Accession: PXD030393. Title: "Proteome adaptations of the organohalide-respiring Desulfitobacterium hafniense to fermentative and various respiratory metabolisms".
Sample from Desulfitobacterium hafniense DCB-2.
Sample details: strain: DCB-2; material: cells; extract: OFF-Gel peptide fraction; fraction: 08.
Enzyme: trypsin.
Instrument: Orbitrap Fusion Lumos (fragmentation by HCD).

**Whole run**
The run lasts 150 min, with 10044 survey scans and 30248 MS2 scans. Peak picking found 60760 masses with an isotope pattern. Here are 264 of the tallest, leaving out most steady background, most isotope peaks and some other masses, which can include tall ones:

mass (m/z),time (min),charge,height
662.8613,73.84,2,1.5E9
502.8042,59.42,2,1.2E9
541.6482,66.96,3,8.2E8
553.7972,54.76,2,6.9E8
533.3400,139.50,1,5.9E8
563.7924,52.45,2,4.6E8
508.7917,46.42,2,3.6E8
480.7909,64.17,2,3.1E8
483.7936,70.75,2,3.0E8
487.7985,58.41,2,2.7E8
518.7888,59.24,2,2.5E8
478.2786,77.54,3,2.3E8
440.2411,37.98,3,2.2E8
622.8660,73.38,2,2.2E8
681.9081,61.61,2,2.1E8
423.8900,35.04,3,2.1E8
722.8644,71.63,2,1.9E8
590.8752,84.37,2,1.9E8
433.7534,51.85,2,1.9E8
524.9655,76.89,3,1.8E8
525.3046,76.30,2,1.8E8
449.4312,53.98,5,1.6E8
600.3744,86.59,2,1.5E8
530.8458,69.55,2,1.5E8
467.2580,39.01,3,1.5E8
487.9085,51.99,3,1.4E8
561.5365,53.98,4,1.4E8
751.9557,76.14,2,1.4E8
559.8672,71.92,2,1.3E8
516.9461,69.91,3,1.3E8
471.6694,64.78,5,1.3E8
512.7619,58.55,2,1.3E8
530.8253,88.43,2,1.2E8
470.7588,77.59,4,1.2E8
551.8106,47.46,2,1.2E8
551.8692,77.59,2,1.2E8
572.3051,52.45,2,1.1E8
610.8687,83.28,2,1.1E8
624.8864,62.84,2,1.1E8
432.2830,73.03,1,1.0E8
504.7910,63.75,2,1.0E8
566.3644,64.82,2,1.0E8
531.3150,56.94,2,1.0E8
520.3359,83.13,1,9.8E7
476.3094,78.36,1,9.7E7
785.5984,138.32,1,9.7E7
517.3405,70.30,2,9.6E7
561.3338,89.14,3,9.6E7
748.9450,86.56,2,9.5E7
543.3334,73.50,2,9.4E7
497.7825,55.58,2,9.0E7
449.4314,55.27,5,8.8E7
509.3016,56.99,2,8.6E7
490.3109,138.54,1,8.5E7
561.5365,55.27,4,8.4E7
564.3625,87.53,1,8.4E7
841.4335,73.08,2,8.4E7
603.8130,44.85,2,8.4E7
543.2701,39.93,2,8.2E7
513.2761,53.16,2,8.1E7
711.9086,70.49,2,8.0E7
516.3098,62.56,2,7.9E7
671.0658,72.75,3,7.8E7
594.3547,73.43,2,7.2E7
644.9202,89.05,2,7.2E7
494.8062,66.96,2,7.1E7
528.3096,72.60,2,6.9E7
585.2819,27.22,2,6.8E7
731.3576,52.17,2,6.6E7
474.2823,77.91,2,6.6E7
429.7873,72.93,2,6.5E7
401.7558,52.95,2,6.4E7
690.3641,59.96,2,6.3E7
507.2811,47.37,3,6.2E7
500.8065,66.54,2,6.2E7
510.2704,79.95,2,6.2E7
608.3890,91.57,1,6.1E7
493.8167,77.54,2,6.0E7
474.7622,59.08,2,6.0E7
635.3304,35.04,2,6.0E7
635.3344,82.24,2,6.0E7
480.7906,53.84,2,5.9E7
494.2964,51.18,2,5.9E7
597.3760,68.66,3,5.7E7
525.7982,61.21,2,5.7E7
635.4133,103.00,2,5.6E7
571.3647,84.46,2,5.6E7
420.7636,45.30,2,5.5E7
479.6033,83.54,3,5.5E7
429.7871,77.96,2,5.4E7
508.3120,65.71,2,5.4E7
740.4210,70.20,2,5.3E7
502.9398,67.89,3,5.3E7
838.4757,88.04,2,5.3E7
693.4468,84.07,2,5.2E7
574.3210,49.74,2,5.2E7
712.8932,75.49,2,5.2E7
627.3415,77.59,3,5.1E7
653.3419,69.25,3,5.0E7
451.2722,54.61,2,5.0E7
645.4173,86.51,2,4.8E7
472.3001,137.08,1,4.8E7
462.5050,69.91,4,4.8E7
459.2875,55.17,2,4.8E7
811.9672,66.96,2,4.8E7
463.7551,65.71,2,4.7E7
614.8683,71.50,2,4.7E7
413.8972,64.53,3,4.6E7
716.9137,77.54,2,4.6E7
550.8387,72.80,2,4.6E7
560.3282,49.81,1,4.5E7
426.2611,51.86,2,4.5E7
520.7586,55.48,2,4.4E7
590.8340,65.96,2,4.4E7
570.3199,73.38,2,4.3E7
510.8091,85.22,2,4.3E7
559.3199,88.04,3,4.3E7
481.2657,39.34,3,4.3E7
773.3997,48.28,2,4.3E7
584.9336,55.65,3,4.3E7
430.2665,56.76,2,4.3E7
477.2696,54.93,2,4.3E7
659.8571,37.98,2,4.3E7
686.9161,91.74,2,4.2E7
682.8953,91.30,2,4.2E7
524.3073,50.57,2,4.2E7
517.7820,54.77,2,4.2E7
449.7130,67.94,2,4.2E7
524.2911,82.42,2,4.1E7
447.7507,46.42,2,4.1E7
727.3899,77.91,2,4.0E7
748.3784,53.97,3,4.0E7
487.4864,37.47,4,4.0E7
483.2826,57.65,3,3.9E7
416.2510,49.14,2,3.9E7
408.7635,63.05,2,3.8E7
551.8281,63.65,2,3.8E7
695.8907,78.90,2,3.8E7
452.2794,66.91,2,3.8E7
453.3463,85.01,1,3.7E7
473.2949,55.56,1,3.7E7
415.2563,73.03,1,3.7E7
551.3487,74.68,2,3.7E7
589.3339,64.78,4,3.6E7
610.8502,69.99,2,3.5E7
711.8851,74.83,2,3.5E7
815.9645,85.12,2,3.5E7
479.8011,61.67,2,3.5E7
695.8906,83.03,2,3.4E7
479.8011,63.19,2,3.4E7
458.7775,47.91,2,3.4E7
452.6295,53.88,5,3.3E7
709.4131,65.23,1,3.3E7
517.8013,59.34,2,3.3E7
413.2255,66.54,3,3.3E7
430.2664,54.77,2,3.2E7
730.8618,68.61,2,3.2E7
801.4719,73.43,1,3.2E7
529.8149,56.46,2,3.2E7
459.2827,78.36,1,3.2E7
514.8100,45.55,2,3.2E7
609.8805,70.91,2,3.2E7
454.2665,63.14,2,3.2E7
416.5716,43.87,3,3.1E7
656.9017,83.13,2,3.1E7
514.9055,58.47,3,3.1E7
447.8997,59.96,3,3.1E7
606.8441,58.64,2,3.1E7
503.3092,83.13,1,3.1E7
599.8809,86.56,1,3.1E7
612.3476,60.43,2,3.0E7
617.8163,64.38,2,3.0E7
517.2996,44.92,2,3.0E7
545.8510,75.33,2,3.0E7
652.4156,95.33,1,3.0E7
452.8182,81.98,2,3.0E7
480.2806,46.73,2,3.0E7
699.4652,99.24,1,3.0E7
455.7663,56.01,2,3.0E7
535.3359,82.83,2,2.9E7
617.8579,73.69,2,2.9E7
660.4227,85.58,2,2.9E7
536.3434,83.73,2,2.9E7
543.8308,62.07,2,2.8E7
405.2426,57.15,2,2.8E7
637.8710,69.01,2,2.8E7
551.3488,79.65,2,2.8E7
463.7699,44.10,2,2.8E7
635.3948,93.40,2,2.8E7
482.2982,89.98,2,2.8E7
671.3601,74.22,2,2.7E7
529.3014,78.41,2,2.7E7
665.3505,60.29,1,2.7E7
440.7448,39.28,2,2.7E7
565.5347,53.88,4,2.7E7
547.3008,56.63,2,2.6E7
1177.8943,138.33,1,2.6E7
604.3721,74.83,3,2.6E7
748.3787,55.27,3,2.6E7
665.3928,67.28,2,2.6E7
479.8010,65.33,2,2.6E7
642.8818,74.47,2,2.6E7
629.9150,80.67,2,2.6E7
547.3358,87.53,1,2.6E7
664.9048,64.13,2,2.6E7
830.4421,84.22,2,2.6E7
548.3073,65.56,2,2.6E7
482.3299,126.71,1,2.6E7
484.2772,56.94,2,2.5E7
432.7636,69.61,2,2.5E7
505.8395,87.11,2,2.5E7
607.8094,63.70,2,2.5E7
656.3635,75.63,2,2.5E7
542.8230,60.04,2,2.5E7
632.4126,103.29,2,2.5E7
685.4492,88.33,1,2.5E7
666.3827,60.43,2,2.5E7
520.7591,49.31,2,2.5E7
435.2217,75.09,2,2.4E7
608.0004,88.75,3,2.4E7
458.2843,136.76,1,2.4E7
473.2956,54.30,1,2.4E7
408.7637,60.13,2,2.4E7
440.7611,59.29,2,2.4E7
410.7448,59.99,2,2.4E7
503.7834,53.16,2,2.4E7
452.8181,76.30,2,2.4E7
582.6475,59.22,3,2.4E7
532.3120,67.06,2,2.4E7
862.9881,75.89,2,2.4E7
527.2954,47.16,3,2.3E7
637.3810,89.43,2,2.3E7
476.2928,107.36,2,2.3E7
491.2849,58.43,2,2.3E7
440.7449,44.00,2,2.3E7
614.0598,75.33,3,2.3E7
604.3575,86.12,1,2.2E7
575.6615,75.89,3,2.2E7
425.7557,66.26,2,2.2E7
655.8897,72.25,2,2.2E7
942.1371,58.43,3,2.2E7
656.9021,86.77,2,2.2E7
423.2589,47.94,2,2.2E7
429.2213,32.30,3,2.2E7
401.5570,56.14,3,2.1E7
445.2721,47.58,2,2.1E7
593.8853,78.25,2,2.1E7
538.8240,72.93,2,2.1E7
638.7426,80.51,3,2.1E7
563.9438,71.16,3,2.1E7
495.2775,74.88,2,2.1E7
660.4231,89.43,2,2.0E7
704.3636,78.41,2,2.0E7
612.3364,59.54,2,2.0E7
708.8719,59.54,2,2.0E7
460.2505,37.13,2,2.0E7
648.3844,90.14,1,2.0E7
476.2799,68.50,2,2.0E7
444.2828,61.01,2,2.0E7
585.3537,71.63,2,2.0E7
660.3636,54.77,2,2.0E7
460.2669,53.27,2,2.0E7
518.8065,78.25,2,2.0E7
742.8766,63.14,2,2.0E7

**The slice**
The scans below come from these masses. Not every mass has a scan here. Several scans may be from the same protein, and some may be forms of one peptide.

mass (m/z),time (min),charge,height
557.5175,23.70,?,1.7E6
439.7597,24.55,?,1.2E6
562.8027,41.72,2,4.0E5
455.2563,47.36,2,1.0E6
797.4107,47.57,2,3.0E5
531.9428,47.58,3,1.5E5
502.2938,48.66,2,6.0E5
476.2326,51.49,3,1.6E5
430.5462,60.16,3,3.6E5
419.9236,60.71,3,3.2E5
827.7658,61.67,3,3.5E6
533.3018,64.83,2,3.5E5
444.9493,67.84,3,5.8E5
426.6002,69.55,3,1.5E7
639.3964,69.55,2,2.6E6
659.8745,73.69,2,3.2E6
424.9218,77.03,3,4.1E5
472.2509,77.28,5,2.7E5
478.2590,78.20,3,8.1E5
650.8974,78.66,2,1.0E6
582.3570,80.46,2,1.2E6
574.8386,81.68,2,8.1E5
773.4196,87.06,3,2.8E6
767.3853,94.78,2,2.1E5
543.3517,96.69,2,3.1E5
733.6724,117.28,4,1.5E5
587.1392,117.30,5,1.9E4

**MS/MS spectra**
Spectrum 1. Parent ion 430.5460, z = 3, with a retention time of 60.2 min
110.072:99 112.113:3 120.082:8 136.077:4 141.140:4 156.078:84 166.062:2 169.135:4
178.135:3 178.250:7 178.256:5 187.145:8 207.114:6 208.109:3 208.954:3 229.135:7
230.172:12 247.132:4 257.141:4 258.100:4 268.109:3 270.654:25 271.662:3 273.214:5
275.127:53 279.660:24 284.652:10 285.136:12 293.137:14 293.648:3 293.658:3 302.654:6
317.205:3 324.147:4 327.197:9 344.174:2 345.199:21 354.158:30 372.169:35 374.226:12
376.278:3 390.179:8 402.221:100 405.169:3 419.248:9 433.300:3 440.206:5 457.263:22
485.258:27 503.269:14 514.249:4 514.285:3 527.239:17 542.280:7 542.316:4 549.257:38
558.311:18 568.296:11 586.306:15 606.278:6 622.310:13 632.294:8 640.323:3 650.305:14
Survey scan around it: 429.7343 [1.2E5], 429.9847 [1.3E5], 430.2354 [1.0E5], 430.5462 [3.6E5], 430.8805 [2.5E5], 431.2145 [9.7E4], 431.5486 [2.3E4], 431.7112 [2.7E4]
Candidate peptides: {"[TMT6plex]-DGM[Oxidation]TLSFHH": "99%"}
Assignments: y1 +H 156.078 | y2 +H 293.137 | y3 +F 440.206 | y4 +S 527.239 | y5 +L 640.323 | b1 +[TMT6plex]-D 345.199 | b2 +G 402.221 | b3 +M[Oxidation] 549.257 | b4 +T 650.305 | y2-H2O 275.127 | y5-H2O 622.310 | b3-CH4SO 485.258 | b4-CH4SO 586.306 | b4-H2O 632.294 | a1 317.205 | a2 374.226 | FH-CO internal 257.141 | FH internal 285.136 | SFH-H2O internal 354.158 | SFH internal 372.169 | Imm-H 110.072 | Imm-F 120.082 | intact tag 230.172

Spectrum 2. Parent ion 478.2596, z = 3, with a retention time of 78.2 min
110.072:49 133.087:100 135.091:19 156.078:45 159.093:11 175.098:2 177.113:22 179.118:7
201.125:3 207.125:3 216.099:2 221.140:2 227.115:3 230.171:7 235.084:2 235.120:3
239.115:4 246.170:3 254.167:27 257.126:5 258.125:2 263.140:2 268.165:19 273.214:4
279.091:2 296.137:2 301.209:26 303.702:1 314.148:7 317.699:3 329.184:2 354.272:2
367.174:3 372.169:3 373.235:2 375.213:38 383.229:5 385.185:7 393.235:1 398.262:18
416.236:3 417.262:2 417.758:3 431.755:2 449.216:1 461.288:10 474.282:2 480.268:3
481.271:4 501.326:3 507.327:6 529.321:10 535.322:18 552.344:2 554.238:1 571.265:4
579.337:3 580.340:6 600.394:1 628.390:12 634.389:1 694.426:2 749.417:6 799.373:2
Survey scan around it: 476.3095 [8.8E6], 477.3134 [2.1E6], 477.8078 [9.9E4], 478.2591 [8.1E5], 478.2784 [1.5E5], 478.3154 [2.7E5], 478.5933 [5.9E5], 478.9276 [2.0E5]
Candidate peptides: {"[TMT6plex]-APHVDIWAGTH": "99%"}
Assignments: y1 +H 156.078 | y2 +T 257.126 | y3 +G 314.148 | y4 +A 385.185 | y5 +W 571.265 | y7 +DI 799.373 | b1 +[TMT6plex]-A 301.209 | b2 +P 398.262 | b3 +H 535.322 | b3++ 268.165 | b4 +V 634.389 | b4++ 317.699 | b5 +D 749.417 | b5++ 375.213 | b6++ +I 431.755 | y2-H2O 239.115 | y3-H2O 296.137 | y4-H2O 367.174 | a1 273.214 | a3 507.327 | PH-CO internal 207.125 | PH internal 235.120 | WA internal 258.125 | PHVD internal 449.216 | Imm-H 110.072 | Imm-W 159.093 | intact tag 230.171

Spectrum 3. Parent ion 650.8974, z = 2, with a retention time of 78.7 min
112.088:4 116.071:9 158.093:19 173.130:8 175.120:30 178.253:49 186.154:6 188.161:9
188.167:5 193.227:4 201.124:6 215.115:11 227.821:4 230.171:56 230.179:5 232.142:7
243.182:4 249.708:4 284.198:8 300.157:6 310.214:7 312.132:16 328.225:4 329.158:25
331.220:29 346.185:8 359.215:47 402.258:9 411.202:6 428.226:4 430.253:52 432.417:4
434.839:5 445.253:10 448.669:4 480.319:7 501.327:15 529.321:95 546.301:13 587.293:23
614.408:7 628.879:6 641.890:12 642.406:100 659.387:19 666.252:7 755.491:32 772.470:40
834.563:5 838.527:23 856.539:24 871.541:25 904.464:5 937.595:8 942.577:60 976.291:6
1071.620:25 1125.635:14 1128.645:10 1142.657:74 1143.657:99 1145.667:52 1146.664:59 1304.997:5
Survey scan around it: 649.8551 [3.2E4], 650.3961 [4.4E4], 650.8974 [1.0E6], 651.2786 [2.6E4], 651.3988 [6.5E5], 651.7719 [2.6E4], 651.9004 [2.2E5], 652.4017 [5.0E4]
Candidate peptides: {"[TMT6plex]-EAVIITVNGR": "99%"}
Assignments: y1 +R 175.120 | y2 +G 232.142 | y3 +N 346.185 | y4 +V 445.253 | y5 +T 546.301 | y6 +I 659.387 | y7 +I 772.470 | y8 +V 871.541 | y9 +A 942.577 | b1 +[TMT6plex]-E 359.215 | b2 +A 430.253 | b3 +V 529.321 | b4 +I 642.406 | b5 +I 755.491 | b6 +T 856.539 | y1-NH3 158.093 | y2-NH3 215.115 | y3-NH3 329.158 | y4-NH3 428.226 | b6-H2O 838.527 | b7-H2O 937.595 | a1 331.220 | a2 402.258 | a3 501.327 | a4 614.408 | precursor-H2O++ 641.890 | TV-CO internal 173.130 | TV internal 201.124 | AVI internal 284.198 | IIT-H2O internal 310.214 | IIT internal 328.225 | Imm-R-NH3 112.088 | intact tag 230.171

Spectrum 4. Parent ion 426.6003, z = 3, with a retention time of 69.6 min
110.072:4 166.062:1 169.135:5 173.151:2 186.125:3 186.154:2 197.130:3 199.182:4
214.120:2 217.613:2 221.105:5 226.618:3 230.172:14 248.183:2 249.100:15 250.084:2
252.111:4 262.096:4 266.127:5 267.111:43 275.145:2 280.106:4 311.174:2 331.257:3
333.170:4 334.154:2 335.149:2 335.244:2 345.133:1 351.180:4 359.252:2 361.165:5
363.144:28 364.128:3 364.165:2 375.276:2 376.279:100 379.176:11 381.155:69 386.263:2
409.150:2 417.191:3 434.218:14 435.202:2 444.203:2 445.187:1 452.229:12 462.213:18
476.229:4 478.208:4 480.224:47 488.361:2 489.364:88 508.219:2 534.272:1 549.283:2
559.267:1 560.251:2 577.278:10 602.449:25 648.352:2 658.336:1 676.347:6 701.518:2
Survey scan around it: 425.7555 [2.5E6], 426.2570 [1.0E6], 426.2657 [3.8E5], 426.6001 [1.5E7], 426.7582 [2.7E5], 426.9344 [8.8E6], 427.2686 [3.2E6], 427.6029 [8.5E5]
Candidate peptides: {"EHNVPVIIK[TMT6plex]": "99%"}
Assignments: y1 +K[TMT6plex] 376.279 | y2 +I 489.364 | y3 +I 602.449 | y4 +V 701.518 | b2 +EH 267.111 | b3 +N 381.155 | b4 +V 480.224 | b5 +P 577.278 | b6 +V 676.347 | y1-NH3 359.252 | b2-H2O 249.100 | b3-H2O 363.144 | b3-NH3 364.128 | b4-H2O 462.213 | b5-H2O 559.267 | b5-NH3 560.251 | b6-H2O 658.336 | a4 452.229 | a5 549.283 | a6 648.352 | VP-CO internal 169.135 | NV-CO internal 186.125 | VP internal 197.130 | NV internal 214.120 | HN internal 252.111 | NVP internal 311.174 | HNV internal 351.180 | Imm-H 110.072 | intact tag 230.172

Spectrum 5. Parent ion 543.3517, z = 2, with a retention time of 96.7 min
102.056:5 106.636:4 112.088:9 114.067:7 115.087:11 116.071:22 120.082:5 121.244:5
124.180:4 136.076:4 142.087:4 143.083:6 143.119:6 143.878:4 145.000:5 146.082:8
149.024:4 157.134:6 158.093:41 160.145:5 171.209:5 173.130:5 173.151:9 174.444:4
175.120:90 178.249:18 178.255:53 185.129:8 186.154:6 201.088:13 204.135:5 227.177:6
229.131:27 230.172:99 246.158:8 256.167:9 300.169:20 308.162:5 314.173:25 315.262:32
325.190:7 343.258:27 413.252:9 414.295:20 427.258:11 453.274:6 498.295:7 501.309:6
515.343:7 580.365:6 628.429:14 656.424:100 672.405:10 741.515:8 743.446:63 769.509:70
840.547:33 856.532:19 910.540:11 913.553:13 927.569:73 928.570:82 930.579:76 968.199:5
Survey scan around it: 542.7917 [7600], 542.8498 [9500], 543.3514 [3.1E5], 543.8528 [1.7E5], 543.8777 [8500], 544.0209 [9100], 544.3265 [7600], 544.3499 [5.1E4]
Candidate peptides: {"[TMT6plex]-IAELLAAR": "98%"}
Assignments: y1 +R 175.120 | y2 +A 246.158 | y6 672.405 | y7 +A 743.446 | b1 +[TMT6plex]-I 343.258 | b2 +A 414.295 | b4 +EL 656.424 | b5 +L 769.509 | b6 +A 840.547 | y1-NH3 158.093 | y2-NH3 229.131 | y3-NH3 300.169 | y4-NH3 413.252 | a1 315.262 | a3 515.343 | a4 628.429 | a5 741.515 | AA-CO internal 115.087 | AA internal 143.083 | LA-CO internal 157.134 | LA internal 185.129 | AE internal 201.088 | LL internal 227.177 | LAA internal 256.167 | AEL internal 314.173 | AELL internal 427.258 | Imm-E 102.056 | Imm-R-NH3 112.088 | intact tag 230.172

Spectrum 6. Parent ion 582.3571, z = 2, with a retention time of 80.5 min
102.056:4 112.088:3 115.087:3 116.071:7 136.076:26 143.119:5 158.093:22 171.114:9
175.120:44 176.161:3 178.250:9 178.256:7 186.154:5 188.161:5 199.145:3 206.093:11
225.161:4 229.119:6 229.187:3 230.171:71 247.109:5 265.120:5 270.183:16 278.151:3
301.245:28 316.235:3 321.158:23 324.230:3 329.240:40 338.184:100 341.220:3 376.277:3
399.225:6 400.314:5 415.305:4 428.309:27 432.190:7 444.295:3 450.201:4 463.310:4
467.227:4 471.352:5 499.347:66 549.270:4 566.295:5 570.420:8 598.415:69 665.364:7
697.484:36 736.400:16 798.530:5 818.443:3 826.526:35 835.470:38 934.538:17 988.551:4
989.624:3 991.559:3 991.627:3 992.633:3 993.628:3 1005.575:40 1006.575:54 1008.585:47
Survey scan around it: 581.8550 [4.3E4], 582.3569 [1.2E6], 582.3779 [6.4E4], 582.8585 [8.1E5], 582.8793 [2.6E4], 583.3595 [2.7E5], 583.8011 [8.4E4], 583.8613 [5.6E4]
Candidate peptides: {"[TMT6plex]-VVAVVEYR": "99%"}
Assignments: y1 +R 175.120 | y2 +Y 338.184 | y3 +E 467.227 | y4 +V 566.295 | y5 +V 665.364 | y6 +A 736.400 | y7 +V 835.470 | b1 +[TMT6plex]-V 329.240 | b2 +V 428.309 | b3 +A 499.347 | b4 +V 598.415 | b5 +V 697.484 | b6 +E 826.526 | y1-NH3 158.093 | y2-NH3 321.158 | y3-NH3 450.201 | y4-NH3 549.270 | y7-NH3 818.443 | a1 301.245 | a2 400.314 | a3 471.352 | a4 570.420 | a6 798.530 | VA-CO internal 143.119 | VA internal 171.114 | VV internal 199.145 | VE internal 229.119 | VAV internal 270.183 | AVVE internal 399.225 | Imm-E 102.056 | Imm-R-NH3 112.088 | Imm-Y 136.076 | intact tag 230.171

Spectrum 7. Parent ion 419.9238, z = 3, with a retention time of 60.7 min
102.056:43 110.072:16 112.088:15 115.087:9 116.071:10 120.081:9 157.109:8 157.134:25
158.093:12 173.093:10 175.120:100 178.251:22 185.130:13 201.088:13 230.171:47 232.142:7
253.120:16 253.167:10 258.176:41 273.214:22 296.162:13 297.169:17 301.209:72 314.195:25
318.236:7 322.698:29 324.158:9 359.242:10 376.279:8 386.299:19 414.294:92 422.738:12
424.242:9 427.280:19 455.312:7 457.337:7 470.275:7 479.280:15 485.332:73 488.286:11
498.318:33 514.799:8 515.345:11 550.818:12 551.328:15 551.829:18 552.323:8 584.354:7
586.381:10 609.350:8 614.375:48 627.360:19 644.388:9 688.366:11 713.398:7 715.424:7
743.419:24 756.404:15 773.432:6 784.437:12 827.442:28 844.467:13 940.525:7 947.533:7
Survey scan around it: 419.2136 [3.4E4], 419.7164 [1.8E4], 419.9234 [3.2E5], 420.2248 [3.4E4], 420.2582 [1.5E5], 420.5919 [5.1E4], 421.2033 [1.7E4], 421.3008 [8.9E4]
Candidate peptides: {"[TMT6plex]-AIAEEAIRR": "99%"}
Assignments: y1 +R 175.120 | y4 +AIR 515.345 | y4++ 258.176 | y5 +E 644.388 | y5++ 322.698 | y6 +E 773.432 | y7 +A 844.467 | y7++ 422.738 | y8++ +I 479.280 | b1 +[TMT6plex]-A 301.209 | b2 +I 414.294 | b3 +A 485.332 | b4 +E 614.375 | b5 +E 743.419 | y1-H2O 157.109 | y1-NH3 158.093 | y2-NH3 314.195 | y3-NH3 427.280 | y4-NH3 498.318 | y5-NH3 627.360 | y6-NH3 756.404 | y7-NH3 827.442 | y8-NH3 940.525 | y8-H2O++ 470.275 | a1 273.214 | a2 386.299 | a3 457.337 | a4 586.381 | a5 715.424 | IA-CO internal 157.134 | AE-CO internal 173.093 | IA internal 185.130 | AE internal 201.088 | Imm-E 102.056 | Imm-R-NH3 112.088 | intact tag 230.171

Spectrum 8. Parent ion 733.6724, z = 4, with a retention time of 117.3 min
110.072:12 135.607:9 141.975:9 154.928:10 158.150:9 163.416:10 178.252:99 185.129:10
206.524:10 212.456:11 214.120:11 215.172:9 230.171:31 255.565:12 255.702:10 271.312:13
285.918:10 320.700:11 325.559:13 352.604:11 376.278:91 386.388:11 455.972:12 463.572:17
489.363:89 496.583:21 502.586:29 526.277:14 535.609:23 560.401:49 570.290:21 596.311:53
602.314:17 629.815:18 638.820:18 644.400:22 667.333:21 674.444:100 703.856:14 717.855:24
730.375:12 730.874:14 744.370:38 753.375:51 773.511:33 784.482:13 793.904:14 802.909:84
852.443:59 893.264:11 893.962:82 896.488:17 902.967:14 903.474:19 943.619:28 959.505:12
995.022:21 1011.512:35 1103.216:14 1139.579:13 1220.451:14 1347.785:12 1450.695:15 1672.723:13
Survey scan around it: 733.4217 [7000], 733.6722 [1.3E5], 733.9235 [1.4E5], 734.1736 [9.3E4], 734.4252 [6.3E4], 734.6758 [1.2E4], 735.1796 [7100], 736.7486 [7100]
Candidate peptides: {"[TMT6plex]-GPIFHDDQHGTAVVTLAGLVNALK[TMT6plex]": "99%"}
Assignments: y1 +K[TMT6plex] 376.278 | y2 +L 489.363 | y3 +A 560.401 | y4 +N 674.444 | y5 +V 773.511 | y7 +GL 943.619 | b4 644.400 | b6 +HD 896.488 | b7 +D 1011.512 | b8 +Q 1139.579 | b8++ 570.290 | b9++ +H 638.820 | b10++ +G 667.333 | b11++ +T 717.855 | b12++ +A 753.375 | b12+++ 502.586 | b13++ +V 802.909 | b13+++ 535.609 | b14++ +V 852.443 | b15++ +T 902.967 | b15+++ 602.314 | b16++ +L 959.505 | b17++ +A 995.022 | b9-H2O++ 629.815 | b12-H2O++ 744.370 | b13-H2O++ 793.904 | b15-H2O++ 893.962 | LA internal 185.129 | VN internal 214.120 | Imm-H 110.072 | intact tag 230.171 | b15++ 13C 903.474

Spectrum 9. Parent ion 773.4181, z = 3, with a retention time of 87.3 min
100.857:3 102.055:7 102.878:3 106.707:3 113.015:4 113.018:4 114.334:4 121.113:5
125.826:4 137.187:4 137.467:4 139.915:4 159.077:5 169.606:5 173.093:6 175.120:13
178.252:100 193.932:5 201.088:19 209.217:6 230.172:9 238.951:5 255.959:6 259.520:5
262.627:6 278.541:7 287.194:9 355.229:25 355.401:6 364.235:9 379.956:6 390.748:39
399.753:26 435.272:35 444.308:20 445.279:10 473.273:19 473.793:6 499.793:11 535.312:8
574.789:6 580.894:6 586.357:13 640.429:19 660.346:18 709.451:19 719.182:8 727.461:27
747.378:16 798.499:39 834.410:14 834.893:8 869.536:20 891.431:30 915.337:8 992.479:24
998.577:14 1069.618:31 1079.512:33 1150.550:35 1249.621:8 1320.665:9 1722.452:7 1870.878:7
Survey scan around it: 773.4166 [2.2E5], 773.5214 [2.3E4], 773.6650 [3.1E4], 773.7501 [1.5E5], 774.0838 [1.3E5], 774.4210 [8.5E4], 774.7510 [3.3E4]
Candidate peptides: {"[TMT6plex]-TLPVSAAEAVASTGSSGSVNGAR": "99%"}
Assignments: y1 +R 175.120 | y7 660.346 | y8 +S 747.378 | y9 +S 834.410 | y10 +G 891.431 | y11 +T 992.479 | y12 +S 1079.512 | y13 +A 1150.550 | y14 +V 1249.621 | y15 +A 1320.665 | b2 +[TMT6plex]-TL 444.308 | b4 +PV 640.429 | b5 +S 727.461 | b6 +A 798.499 | b7 +A 869.536 | b8 +E 998.577 | b9 +A 1069.618 | b5-H2O 709.451 | SA internal 159.077 | AE-CO internal 173.093 | AE internal 201.088 | Imm-E 102.055 | intact tag 230.172

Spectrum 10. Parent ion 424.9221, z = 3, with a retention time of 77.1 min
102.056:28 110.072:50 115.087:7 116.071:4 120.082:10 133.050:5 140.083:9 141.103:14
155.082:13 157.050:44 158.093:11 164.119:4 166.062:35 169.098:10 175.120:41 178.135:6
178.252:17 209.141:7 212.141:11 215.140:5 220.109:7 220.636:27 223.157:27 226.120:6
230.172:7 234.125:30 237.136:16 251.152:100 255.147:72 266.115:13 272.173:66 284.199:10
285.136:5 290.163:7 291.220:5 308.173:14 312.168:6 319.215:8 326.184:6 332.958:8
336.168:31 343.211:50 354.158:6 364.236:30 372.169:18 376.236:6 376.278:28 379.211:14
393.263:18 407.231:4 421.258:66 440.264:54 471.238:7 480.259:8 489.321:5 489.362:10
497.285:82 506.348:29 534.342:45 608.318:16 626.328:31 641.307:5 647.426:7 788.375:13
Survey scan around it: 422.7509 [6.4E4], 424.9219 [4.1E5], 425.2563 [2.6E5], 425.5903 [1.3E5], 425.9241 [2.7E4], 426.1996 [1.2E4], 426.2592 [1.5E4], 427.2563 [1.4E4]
Candidate peptides: {"IHIGLIEGPAPR": "99%"}
Assignments: y1 +R 175.120 | y2 +P 272.173 | y3 +A 343.211 | y4 +P 440.264 | y4++ 220.636 | y5 +G 497.285 | y6 +E 626.328 | b2 +IH 251.152 | b3 +I 364.236 | b4 +G 421.258 | b5 +L 534.342 | b6 +I 647.426 | y1-NH3 158.093 | y2-NH3 255.147 | y3-NH3 326.184 | y5-NH3 480.259 | y6-H2O 608.318 | a2 223.157 | a4 393.263 | a5 506.348 | PA-CO internal 141.103 | GP internal 155.082 | PA internal 169.098 | GPA internal 226.120 | IGL internal 284.199 | HIG internal 308.173 | Imm-E 102.056 | Imm-H 110.072

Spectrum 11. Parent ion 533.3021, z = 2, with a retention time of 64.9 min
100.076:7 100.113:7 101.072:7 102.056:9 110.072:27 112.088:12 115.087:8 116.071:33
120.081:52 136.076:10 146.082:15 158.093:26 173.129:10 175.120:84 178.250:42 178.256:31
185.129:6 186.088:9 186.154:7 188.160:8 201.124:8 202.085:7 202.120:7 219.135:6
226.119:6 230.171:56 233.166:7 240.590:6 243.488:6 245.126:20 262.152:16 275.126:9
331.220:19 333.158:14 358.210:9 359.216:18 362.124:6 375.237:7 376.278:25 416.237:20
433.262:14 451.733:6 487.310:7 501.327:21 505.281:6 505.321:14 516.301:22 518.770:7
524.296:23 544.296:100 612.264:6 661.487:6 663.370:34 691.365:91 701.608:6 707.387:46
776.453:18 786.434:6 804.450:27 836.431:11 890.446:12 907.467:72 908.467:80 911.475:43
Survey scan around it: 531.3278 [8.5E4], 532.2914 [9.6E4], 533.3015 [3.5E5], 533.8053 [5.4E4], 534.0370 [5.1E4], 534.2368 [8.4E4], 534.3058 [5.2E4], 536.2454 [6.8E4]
Candidate peptides: {"[TMT6plex]-EGQFLSR": "99%"}
Assignments: y1 +R 175.120 | y2 +S 262.152 | y3 +L 375.237 | y6 +GQF 707.387 | b1 +[TMT6plex]-E 359.216 | b2 +G 416.237 | b3 +Q 544.296 | b4 +F 691.365 | b5 +L 804.450 | y1-NH3 158.093 | y2-NH3 245.126 | y3-NH3 358.210 | y4-NH3 505.281 | b5-H2O 786.434 | a1 331.220 | a3 516.301 | a4 663.370 | a5 776.453 | precursor-H2O++ 524.296 | LS-CO internal 173.129 | GQ internal 186.088 | LS internal 201.124 | GQF internal 333.158 | Imm-Q 101.072 | Imm-E 102.056 | Imm-R-NH3 112.088 | Imm-F 120.081 | intact tag 230.171

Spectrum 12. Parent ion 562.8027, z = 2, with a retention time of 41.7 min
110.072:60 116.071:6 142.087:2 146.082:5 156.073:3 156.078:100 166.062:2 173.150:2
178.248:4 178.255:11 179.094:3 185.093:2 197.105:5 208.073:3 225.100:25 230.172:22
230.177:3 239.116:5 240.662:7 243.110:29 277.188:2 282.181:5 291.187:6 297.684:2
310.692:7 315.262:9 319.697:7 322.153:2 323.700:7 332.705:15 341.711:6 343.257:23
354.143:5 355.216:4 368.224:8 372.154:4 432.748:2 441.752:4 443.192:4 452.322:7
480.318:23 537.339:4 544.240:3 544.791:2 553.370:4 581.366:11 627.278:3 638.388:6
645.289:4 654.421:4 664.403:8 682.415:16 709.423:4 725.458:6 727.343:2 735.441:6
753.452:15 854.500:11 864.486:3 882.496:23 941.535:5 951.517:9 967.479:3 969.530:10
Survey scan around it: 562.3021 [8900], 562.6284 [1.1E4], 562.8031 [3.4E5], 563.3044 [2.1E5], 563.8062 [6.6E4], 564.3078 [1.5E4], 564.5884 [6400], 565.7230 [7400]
Candidate peptides: {"[TMT6plex]-LHTTAESH": "99%"}
Assignments: y1 +H 156.078 | y2 +S 243.110 | y3 +E 372.154 | y4 +A 443.192 | y5 +T 544.240 | y6 +T 645.289 | b1 +[TMT6plex]-L 343.257 | b2 +H 480.318 | b3 +T 581.366 | b4 +T 682.415 | b4++ 341.711 | b5 +A 753.452 | b6 +E 882.496 | b6++ 441.752 | b7 +S 969.530 | y2-H2O 225.100 | y3-H2O 354.143 | y6-H2O 627.278 | b4-H2O 664.403 | b4-H2O++ 332.705 | b5-H2O 735.441 | b5-H2O++ 368.224 | b6-H2O 864.486 | b6-H2O++ 432.748 | b7-H2O 951.517 | a1 315.262 | a2 452.322 | a3 553.370 | a4 654.421 | a5 725.458 | a6 854.500 | a7 941.535 | HT internal 239.116 | Imm-H 110.072 | intact tag 230.172

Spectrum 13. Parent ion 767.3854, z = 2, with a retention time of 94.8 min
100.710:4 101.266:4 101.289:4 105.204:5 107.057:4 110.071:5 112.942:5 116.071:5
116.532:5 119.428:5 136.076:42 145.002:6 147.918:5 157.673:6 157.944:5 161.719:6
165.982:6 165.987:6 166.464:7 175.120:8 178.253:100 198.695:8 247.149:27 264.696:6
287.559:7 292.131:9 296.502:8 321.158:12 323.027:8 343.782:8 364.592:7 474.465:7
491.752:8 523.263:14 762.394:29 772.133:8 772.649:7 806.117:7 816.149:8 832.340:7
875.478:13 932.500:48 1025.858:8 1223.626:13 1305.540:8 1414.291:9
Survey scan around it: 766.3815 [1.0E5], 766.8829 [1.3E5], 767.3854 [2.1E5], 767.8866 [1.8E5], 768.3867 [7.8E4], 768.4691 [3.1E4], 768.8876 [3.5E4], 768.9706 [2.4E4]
Candidate peptides: unassigned

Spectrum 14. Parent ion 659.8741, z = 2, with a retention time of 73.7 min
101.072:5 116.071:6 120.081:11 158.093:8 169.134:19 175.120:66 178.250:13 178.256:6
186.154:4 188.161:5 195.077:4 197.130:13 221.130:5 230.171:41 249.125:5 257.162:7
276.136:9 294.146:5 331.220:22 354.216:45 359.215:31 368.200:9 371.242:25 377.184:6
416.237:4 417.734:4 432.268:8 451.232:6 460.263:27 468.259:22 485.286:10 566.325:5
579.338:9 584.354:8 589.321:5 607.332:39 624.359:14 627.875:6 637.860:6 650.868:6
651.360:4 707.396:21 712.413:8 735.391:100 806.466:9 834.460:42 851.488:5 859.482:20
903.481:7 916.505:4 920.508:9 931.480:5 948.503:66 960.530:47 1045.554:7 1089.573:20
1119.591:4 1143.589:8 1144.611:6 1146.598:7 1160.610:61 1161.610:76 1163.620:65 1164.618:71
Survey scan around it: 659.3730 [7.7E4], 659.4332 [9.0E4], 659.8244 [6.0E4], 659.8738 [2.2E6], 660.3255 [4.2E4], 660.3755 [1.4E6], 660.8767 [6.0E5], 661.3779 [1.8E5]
Candidate peptides: {"[TMT6plex]-ETFQVNPVR": "99%"}
Assignments: y1 +R 175.120 | y3 +PV 371.242 | y4 +N 485.286 | y5 +V 584.354 | y6 +Q 712.413 | y7 +F 859.482 | y8 +T 960.530 | b1 +[TMT6plex]-E 359.215 | b2 +T 460.263 | b3 +F 607.332 | b4 +Q 735.391 | b5 +V 834.460 | b6 +N 948.503 | b7 +P 1045.554 | y1-NH3 158.093 | y2-NH3 257.162 | y3-NH3 354.216 | y4-NH3 468.259 | b3-H2O 589.321 | b6-NH3 931.480 | a1 331.220 | a2 432.268 | a3 579.338 | a4 707.396 | a5 806.466 | a6 920.508 | precursor-H2O++ 650.868 | precursor-NH3++ 651.360 | PV-CO internal 169.134 | PV internal 197.130 | TF-CO internal 221.130 | TF internal 249.125 | FQ internal 276.136 | TFQ internal 377.184 | Imm-Q 101.072 | Imm-F 120.081 | intact tag 230.171

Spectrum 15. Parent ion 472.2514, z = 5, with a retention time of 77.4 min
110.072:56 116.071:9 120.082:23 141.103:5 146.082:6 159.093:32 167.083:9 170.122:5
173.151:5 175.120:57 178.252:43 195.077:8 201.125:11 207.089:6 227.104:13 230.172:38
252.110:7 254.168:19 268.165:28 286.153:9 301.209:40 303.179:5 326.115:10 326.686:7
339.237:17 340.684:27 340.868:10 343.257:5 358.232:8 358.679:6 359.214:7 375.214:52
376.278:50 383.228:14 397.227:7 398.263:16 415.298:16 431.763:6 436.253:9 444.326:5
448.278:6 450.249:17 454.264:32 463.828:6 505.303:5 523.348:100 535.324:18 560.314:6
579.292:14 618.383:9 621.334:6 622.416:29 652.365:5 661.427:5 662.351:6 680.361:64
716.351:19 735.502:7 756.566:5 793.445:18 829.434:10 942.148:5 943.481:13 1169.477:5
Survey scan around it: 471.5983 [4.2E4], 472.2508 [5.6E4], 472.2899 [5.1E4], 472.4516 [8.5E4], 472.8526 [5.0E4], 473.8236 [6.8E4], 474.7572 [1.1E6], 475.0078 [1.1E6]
Compared with scan 2, this peptide measures about 924.46 Da heavier. Recurring here: scan 2's b1, b2, b3, b3++ and b5++.
Candidate peptides: {"[TMT6plex]-APHVDIWAGTHNIHEFQR": "99%"}
Assignments: y1 +R 175.120 | y2 +Q 303.179 | y3 +F 450.249 | y4 +E 579.292 | y5 +H 716.351 | y5++ 358.679 | y6 +I 829.434 | y7 +N 943.481 | b1 +[TMT6plex]-A 301.209 | b2 +P 398.263 | b3 +H 535.324 | b3++ 268.165 | b5++ +VD 375.214 | b8++ +IWA 560.314 | y2-NH3 286.153 | Imm-H 110.072 | Imm-F 120.082 | Imm-W 159.093 | intact tag 230.172

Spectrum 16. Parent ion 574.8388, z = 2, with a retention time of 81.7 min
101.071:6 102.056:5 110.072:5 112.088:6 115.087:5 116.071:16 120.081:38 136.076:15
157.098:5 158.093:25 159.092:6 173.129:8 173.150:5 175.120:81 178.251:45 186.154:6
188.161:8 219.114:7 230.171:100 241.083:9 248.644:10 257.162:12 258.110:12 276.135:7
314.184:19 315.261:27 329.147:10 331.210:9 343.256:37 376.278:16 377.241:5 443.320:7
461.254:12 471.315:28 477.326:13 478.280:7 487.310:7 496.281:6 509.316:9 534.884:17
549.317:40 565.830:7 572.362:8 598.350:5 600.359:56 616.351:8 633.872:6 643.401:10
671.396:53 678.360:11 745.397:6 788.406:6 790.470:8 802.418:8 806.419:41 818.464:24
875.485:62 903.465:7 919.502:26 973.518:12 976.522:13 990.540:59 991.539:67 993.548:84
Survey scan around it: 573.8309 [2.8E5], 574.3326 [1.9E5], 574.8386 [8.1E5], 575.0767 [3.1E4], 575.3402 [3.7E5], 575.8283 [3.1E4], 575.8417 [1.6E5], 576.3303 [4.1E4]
Candidate peptides: {"[TMT6plex]-IQEAFGVR": "99%"}
Assignments: y1 +R 175.120 | y3 +GV 331.210 | y4 +F 478.280 | y5 +A 549.317 | y6 +E 678.360 | y7 +Q 806.419 | b1 +[TMT6plex]-I 343.256 | b2 +Q 471.315 | b3 +E 600.359 | b4 +A 671.396 | b5 +F 818.464 | b6 +G 875.485 | y1-NH3 158.093 | y2-NH3 257.162 | y3-NH3 314.184 | y4-NH3 461.254 | y7-H2O 788.406 | a1 315.261 | a2 443.320 | a3 572.362 | a4 643.401 | a5 790.470 | precursor-H2O++ 565.830 | GV internal 157.098 | AF internal 219.114 | QE internal 258.110 | AFG internal 276.135 | QEA internal 329.147 | Imm-Q 101.071 | Imm-E 102.056 | Imm-R-NH3 112.088 | Imm-F 120.081 | intact tag 230.171

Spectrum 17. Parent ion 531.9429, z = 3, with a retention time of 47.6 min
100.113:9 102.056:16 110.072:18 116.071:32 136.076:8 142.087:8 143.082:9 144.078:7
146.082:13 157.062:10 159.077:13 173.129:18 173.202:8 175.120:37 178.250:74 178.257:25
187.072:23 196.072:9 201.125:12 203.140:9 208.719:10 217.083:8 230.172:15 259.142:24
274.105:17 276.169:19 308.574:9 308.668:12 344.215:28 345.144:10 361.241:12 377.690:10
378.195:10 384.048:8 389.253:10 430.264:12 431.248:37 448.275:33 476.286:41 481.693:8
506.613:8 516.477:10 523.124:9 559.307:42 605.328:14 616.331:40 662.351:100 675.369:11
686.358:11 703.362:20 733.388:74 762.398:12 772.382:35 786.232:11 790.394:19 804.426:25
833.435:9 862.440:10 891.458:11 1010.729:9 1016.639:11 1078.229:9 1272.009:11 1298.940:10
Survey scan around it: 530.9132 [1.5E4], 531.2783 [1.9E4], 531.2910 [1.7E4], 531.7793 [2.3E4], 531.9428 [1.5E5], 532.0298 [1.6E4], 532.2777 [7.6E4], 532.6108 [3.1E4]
Candidate peptides: {"[TMT6plex]-NSQGSSAAGESITR": "99%"}
Assignments: y1 +R 175.120 | y2 +T 276.169 | y3 +I 389.253 | y4 +S 476.286 | y5 +E 605.328 | y6 +G 662.351 | y7 +A 733.388 | y8 +A 804.426 | y9 +S 891.458 | b1 +[TMT6plex]-N 344.215 | b2 +S 431.248 | b3 +Q 559.307 | b4 +G 616.331 | b5 +S 703.362 | b6 +S 790.394 | y2-NH3 259.142 | b6-H2O 772.382 | a5 675.369 | a6 762.398 | AA internal 143.082 | SA internal 159.077 | SI-CO internal 173.129 | GE internal 187.072 | SI internal 201.125 | ES internal 217.083 | GES internal 274.105 | AGES internal 345.144 | Imm-E 102.056 | intact tag 230.172

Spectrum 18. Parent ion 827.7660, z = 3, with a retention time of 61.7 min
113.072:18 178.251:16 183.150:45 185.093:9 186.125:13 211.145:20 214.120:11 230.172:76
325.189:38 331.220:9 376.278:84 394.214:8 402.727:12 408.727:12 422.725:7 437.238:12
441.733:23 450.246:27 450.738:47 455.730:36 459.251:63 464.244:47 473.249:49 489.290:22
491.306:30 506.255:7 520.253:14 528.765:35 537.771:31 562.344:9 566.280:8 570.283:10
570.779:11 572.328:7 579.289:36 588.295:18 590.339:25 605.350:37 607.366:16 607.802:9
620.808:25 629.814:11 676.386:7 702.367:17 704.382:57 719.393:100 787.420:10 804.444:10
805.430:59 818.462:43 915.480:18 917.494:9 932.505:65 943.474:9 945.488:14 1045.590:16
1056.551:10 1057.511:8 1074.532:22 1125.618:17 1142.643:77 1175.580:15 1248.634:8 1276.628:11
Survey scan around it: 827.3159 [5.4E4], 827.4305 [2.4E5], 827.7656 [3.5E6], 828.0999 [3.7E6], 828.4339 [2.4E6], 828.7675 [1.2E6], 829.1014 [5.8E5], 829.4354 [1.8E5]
Candidate peptides: not identified

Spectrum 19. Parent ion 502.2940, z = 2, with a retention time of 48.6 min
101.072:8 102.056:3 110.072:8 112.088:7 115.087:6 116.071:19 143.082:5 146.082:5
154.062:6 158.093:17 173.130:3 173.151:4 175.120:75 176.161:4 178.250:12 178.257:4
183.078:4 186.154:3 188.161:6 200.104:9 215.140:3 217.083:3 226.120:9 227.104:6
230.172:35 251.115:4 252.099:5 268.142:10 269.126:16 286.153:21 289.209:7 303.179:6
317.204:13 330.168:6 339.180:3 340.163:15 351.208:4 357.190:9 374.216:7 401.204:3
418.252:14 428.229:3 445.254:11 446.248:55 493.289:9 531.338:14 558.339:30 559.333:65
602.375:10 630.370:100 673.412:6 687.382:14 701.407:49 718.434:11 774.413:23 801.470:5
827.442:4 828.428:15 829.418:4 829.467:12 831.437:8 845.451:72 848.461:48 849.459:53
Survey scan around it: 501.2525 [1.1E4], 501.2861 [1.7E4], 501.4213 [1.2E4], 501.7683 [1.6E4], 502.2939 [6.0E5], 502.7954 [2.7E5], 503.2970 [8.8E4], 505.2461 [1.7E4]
Candidate peptides: {"[TMT6plex]-SELAAQR": "99%"}
Assignments: y1 +R 175.120 | y2 +Q 303.179 | y3 +A 374.216 | y4 +A 445.254 | y5 +L 558.339 | y6 +E 687.382 | b1 +[TMT6plex]-S 317.204 | b2 +E 446.248 | b3 +L 559.333 | b4 +A 630.370 | b5 +A 701.407 | b6 +Q 829.467 | y1-NH3 158.093 | y2-NH3 286.153 | y3-NH3 357.190 | a1 289.209 | a2 418.252 | a3 531.338 | a4 602.375 | a5 673.412 | a6 801.470 | precursor-H2O++ 493.289 | AA-CO internal 115.087 | AA internal 143.082 | AQ internal 200.104 | Imm-Q 101.072 | Imm-E 102.056 | Imm-R-NH3 112.088 | intact tag 230.172

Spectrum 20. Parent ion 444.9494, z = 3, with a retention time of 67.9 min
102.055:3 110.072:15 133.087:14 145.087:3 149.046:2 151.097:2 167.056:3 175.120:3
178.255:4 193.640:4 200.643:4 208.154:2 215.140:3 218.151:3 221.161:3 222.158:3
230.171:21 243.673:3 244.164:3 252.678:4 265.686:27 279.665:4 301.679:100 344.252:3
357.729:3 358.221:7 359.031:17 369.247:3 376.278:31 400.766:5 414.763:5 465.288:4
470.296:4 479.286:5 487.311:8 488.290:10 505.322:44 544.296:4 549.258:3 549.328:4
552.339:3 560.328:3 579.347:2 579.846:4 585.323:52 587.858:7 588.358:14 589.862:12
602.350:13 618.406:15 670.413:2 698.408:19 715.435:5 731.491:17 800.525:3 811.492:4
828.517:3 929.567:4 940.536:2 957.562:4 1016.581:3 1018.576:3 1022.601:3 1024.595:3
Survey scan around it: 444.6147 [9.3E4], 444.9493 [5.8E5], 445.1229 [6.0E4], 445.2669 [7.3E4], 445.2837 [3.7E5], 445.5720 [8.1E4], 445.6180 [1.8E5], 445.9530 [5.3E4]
Candidate peptides: {"[TMT6plex]-RTDLLEK[TMT6plex]": "99%"}
Assignments: y1 +K[TMT6plex] 376.278 | y2 +E 505.322 | y3 +L 618.406 | y4 +L 731.491 | b1++ +[TMT6plex]-R 193.640 | b2++ +T 244.164 | b3 +D 602.350 | b3++ 301.679 | b4 +L 715.435 | b4++ 358.221 | b5 +L 828.517 | b5++ 414.763 | b6 +E 957.562 | b6++ 479.286 | y2-H2O 487.311 | y2-NH3 488.290 | b2-NH3 470.296 | b3-NH3 585.323 | b4-NH3 698.408 | b5-NH3 811.492 | b6-NH3 940.536 | a5 800.525 | a6 929.567 | Imm-E 102.055 | intact tag 230.171

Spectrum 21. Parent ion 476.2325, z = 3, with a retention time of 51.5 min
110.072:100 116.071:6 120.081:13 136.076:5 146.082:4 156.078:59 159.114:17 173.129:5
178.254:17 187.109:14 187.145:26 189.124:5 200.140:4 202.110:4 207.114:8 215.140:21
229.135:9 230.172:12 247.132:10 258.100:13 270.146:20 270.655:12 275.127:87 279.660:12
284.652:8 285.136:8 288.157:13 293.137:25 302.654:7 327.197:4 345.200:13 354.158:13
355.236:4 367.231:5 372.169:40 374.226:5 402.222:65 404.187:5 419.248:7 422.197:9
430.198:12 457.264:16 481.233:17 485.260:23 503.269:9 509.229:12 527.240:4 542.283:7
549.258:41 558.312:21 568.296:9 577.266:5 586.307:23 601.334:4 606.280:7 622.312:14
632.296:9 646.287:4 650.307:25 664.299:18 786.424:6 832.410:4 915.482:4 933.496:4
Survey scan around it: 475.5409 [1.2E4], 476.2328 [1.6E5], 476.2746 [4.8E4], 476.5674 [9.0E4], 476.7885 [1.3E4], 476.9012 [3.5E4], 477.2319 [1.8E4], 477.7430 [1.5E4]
Compared with scan 1, the neutral mass is about 137.06 Da heavier. The peaks in common include scan 1's b1, b2, b3, b4, y1 and y2. Moved by the same mass: scan 1's y3 to 577.266 (y4 here), y4 to 664.299 (y5 here).
Candidate peptides: {"[TMT6plex]-DGM[Oxidation]TLSFHHH": "99%"}
Assignments: y1 +H 156.078 | y2 +H 293.137 | y3 +H 430.198 | y4 +F 577.266 | y5 +S 664.299 | b1 +[TMT6plex]-D 345.200 | b2 +G 402.222 | b3 +M[Oxidation] 549.258 | b4 +T 650.307 | y2-H2O 275.127 | y5-H2O 646.287 | b3-CH4SO 485.260 | b4-CH4SO 586.307 | b4-H2O 632.296 | b6-CH4SO 786.424 | b6-H2O 832.410 | b7-CH4SO 933.496 | a2 374.226 | a4 622.312 | SFH-H2O internal 354.158 | SFH internal 372.169 | FHH internal 422.197 | SFHH internal 509.229 | Imm-H 110.072 | Imm-F 120.081 | intact tag 230.172

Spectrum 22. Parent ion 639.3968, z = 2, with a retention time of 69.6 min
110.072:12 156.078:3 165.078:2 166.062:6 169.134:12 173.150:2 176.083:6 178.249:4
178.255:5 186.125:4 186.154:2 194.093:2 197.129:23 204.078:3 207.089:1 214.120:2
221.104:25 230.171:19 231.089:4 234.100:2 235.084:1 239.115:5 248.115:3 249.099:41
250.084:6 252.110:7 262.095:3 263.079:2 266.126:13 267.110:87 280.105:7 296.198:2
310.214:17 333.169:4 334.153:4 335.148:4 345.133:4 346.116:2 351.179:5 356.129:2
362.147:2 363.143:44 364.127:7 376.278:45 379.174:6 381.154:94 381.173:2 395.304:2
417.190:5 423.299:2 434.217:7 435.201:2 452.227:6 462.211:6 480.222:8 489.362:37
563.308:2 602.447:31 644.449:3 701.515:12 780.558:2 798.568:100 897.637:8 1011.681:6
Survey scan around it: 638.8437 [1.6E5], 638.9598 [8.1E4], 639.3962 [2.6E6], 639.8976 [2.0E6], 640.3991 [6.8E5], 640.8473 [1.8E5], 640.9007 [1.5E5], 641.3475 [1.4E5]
The same neutral mass as scan 4, in a different charge state and at about the same time. Recurring here: scan 4's b2, b3, b4, y1, y2, y3 and y4.
Candidate peptides: {"EHNVPVIIK[TMT6plex]": "99%"}
Assignments: y1 +K[TMT6plex] 376.278 | y2 +I 489.362 | y3 +I 602.447 | y4 +V 701.515 | y5 +P 798.568 | y6 +V 897.637 | y7 +N 1011.681 | b2 +EH 267.110 | b3 +N 381.154 | b4 +V 480.222 | b2-H2O 249.099 | b3-H2O 363.143 | b3-NH3 364.127 | b4-H2O 462.211 | a2 239.115 | a4 452.227 | VP-CO internal 169.134 | NV-CO internal 186.125 | VP internal 197.129 | NV internal 214.120 | HN internal 252.110 | VPV internal 296.198 | PVI internal 310.214 | HNV internal 351.179 | PVII internal 423.299 | Imm-H 110.072 | intact tag 230.171

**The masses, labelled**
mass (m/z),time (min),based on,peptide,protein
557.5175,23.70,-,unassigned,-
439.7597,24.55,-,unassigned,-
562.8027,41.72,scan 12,[TMT6plex]-LHTTAESH,pfkA
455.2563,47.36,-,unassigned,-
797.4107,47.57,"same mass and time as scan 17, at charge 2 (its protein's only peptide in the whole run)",[TMT6plex]-NSQGSSAAGESITR,Major facilitator superfamily MFS_1 (B8FPA4) (rests on one peptide)
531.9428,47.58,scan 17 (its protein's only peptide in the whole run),[TMT6plex]-NSQGSSAAGESITR,Major facilitator superfamily MFS_1 (B8FPA4) (rests on one peptide)
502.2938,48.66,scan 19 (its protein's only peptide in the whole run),[TMT6plex]-SELAAQR,Flagellar hook-length control protein (B8FTP3) (rests on one peptide)
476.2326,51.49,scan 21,[TMT6plex]-DGM[Oxidation]TLSFHHH,Citrate lyase alpha chain (B8FTX1)
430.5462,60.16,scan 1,[TMT6plex]-DGM[Oxidation]TLSFHH,Citrate lyase alpha chain (B8FTX1)
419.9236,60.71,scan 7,[TMT6plex]-AIAEEAIRR,clpX
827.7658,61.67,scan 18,unassigned,-
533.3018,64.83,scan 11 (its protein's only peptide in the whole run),[TMT6plex]-EGQFLSR,sfsA (rests on one peptide)
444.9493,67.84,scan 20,[TMT6plex]-RTDLLEK[TMT6plex],Citrate lyase alpha chain (B8FTX1)
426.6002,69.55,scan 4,EHNVPVIIK[TMT6plex],"CO dehydrogenase/acetyl-CoA synthase delta subunit, TIM barrel (B8FXA1)"
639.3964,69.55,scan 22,EHNVPVIIK[TMT6plex],"CO dehydrogenase/acetyl-CoA synthase delta subunit, TIM barrel (B8FXA1)"
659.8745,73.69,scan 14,[TMT6plex]-ETFQVNPVR,Type I-B CRISPR-associated protein Cas8b/Csh1 (B8FSG5)
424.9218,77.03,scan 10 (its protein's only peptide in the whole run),IHIGLIEGPAPR,"Transcriptional regulator, LysR family (B8G0R2) (rests on one peptide)"
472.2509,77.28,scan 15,[TMT6plex]-APHVDIWAGTHNIHEFQR,miaB
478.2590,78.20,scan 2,[TMT6plex]-APHVDIWAGTH,miaB
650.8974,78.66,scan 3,[TMT6plex]-EAVIITVNGR,Antitoxin (B8FPS2)
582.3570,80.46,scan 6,[TMT6plex]-VVAVVEYR,Citrate lyase alpha chain (B8FTX1)
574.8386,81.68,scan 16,[TMT6plex]-IQEAFGVR,Type I-B CRISPR-associated protein Cas8b/Csh1 (B8FSG5)
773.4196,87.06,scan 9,[TMT6plex]-TLPVSAAEAVASTGSSGSVNGAR,Reductive dehalogenase (B8FVZ1)
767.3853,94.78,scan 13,unassigned,-
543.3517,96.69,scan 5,[TMT6plex]-IAELLAAR,Type I-B CRISPR-associated protein Cas8b/Csh1 (B8FSG5)
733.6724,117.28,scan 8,[TMT6plex]-GPIFHDDQHGTAVVTLAGLVNALK[TMT6plex],Malate dehydrogenase (Oxaloacetate-decarboxylating) (NADP(+)) (B8G047)
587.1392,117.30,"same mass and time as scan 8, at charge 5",[TMT6plex]-GPIFHDDQHGTAVVTLAGLVNALK[TMT6plex],Malate dehydrogenase (Oxaloacetate-decarboxylating) (NADP(+)) (B8G047)

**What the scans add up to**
- Scans 1, 6, 20 and 21: 4 peptides of Citrate lyase alpha chain (Dhaf_4206, B8FTX1). These scans cover residues 68-77, 458-464 and 498-505 of its 518 residues.
- Scans 2 and 15: 2 peptides of tRNA-2-methylthio-N(6)-dimethylallyladenosine synthase (miaB, Q24X58). These scans cover residues 102-119 of its 447 residues.
- Scans 5, 14 and 16: 3 peptides of Type I-B CRISPR-associated protein Cas8b/Csh1 (Dhaf_3939, B8FSG5). These scans cover residues 69-77, 149-156 and 435-442 of its 685 residues.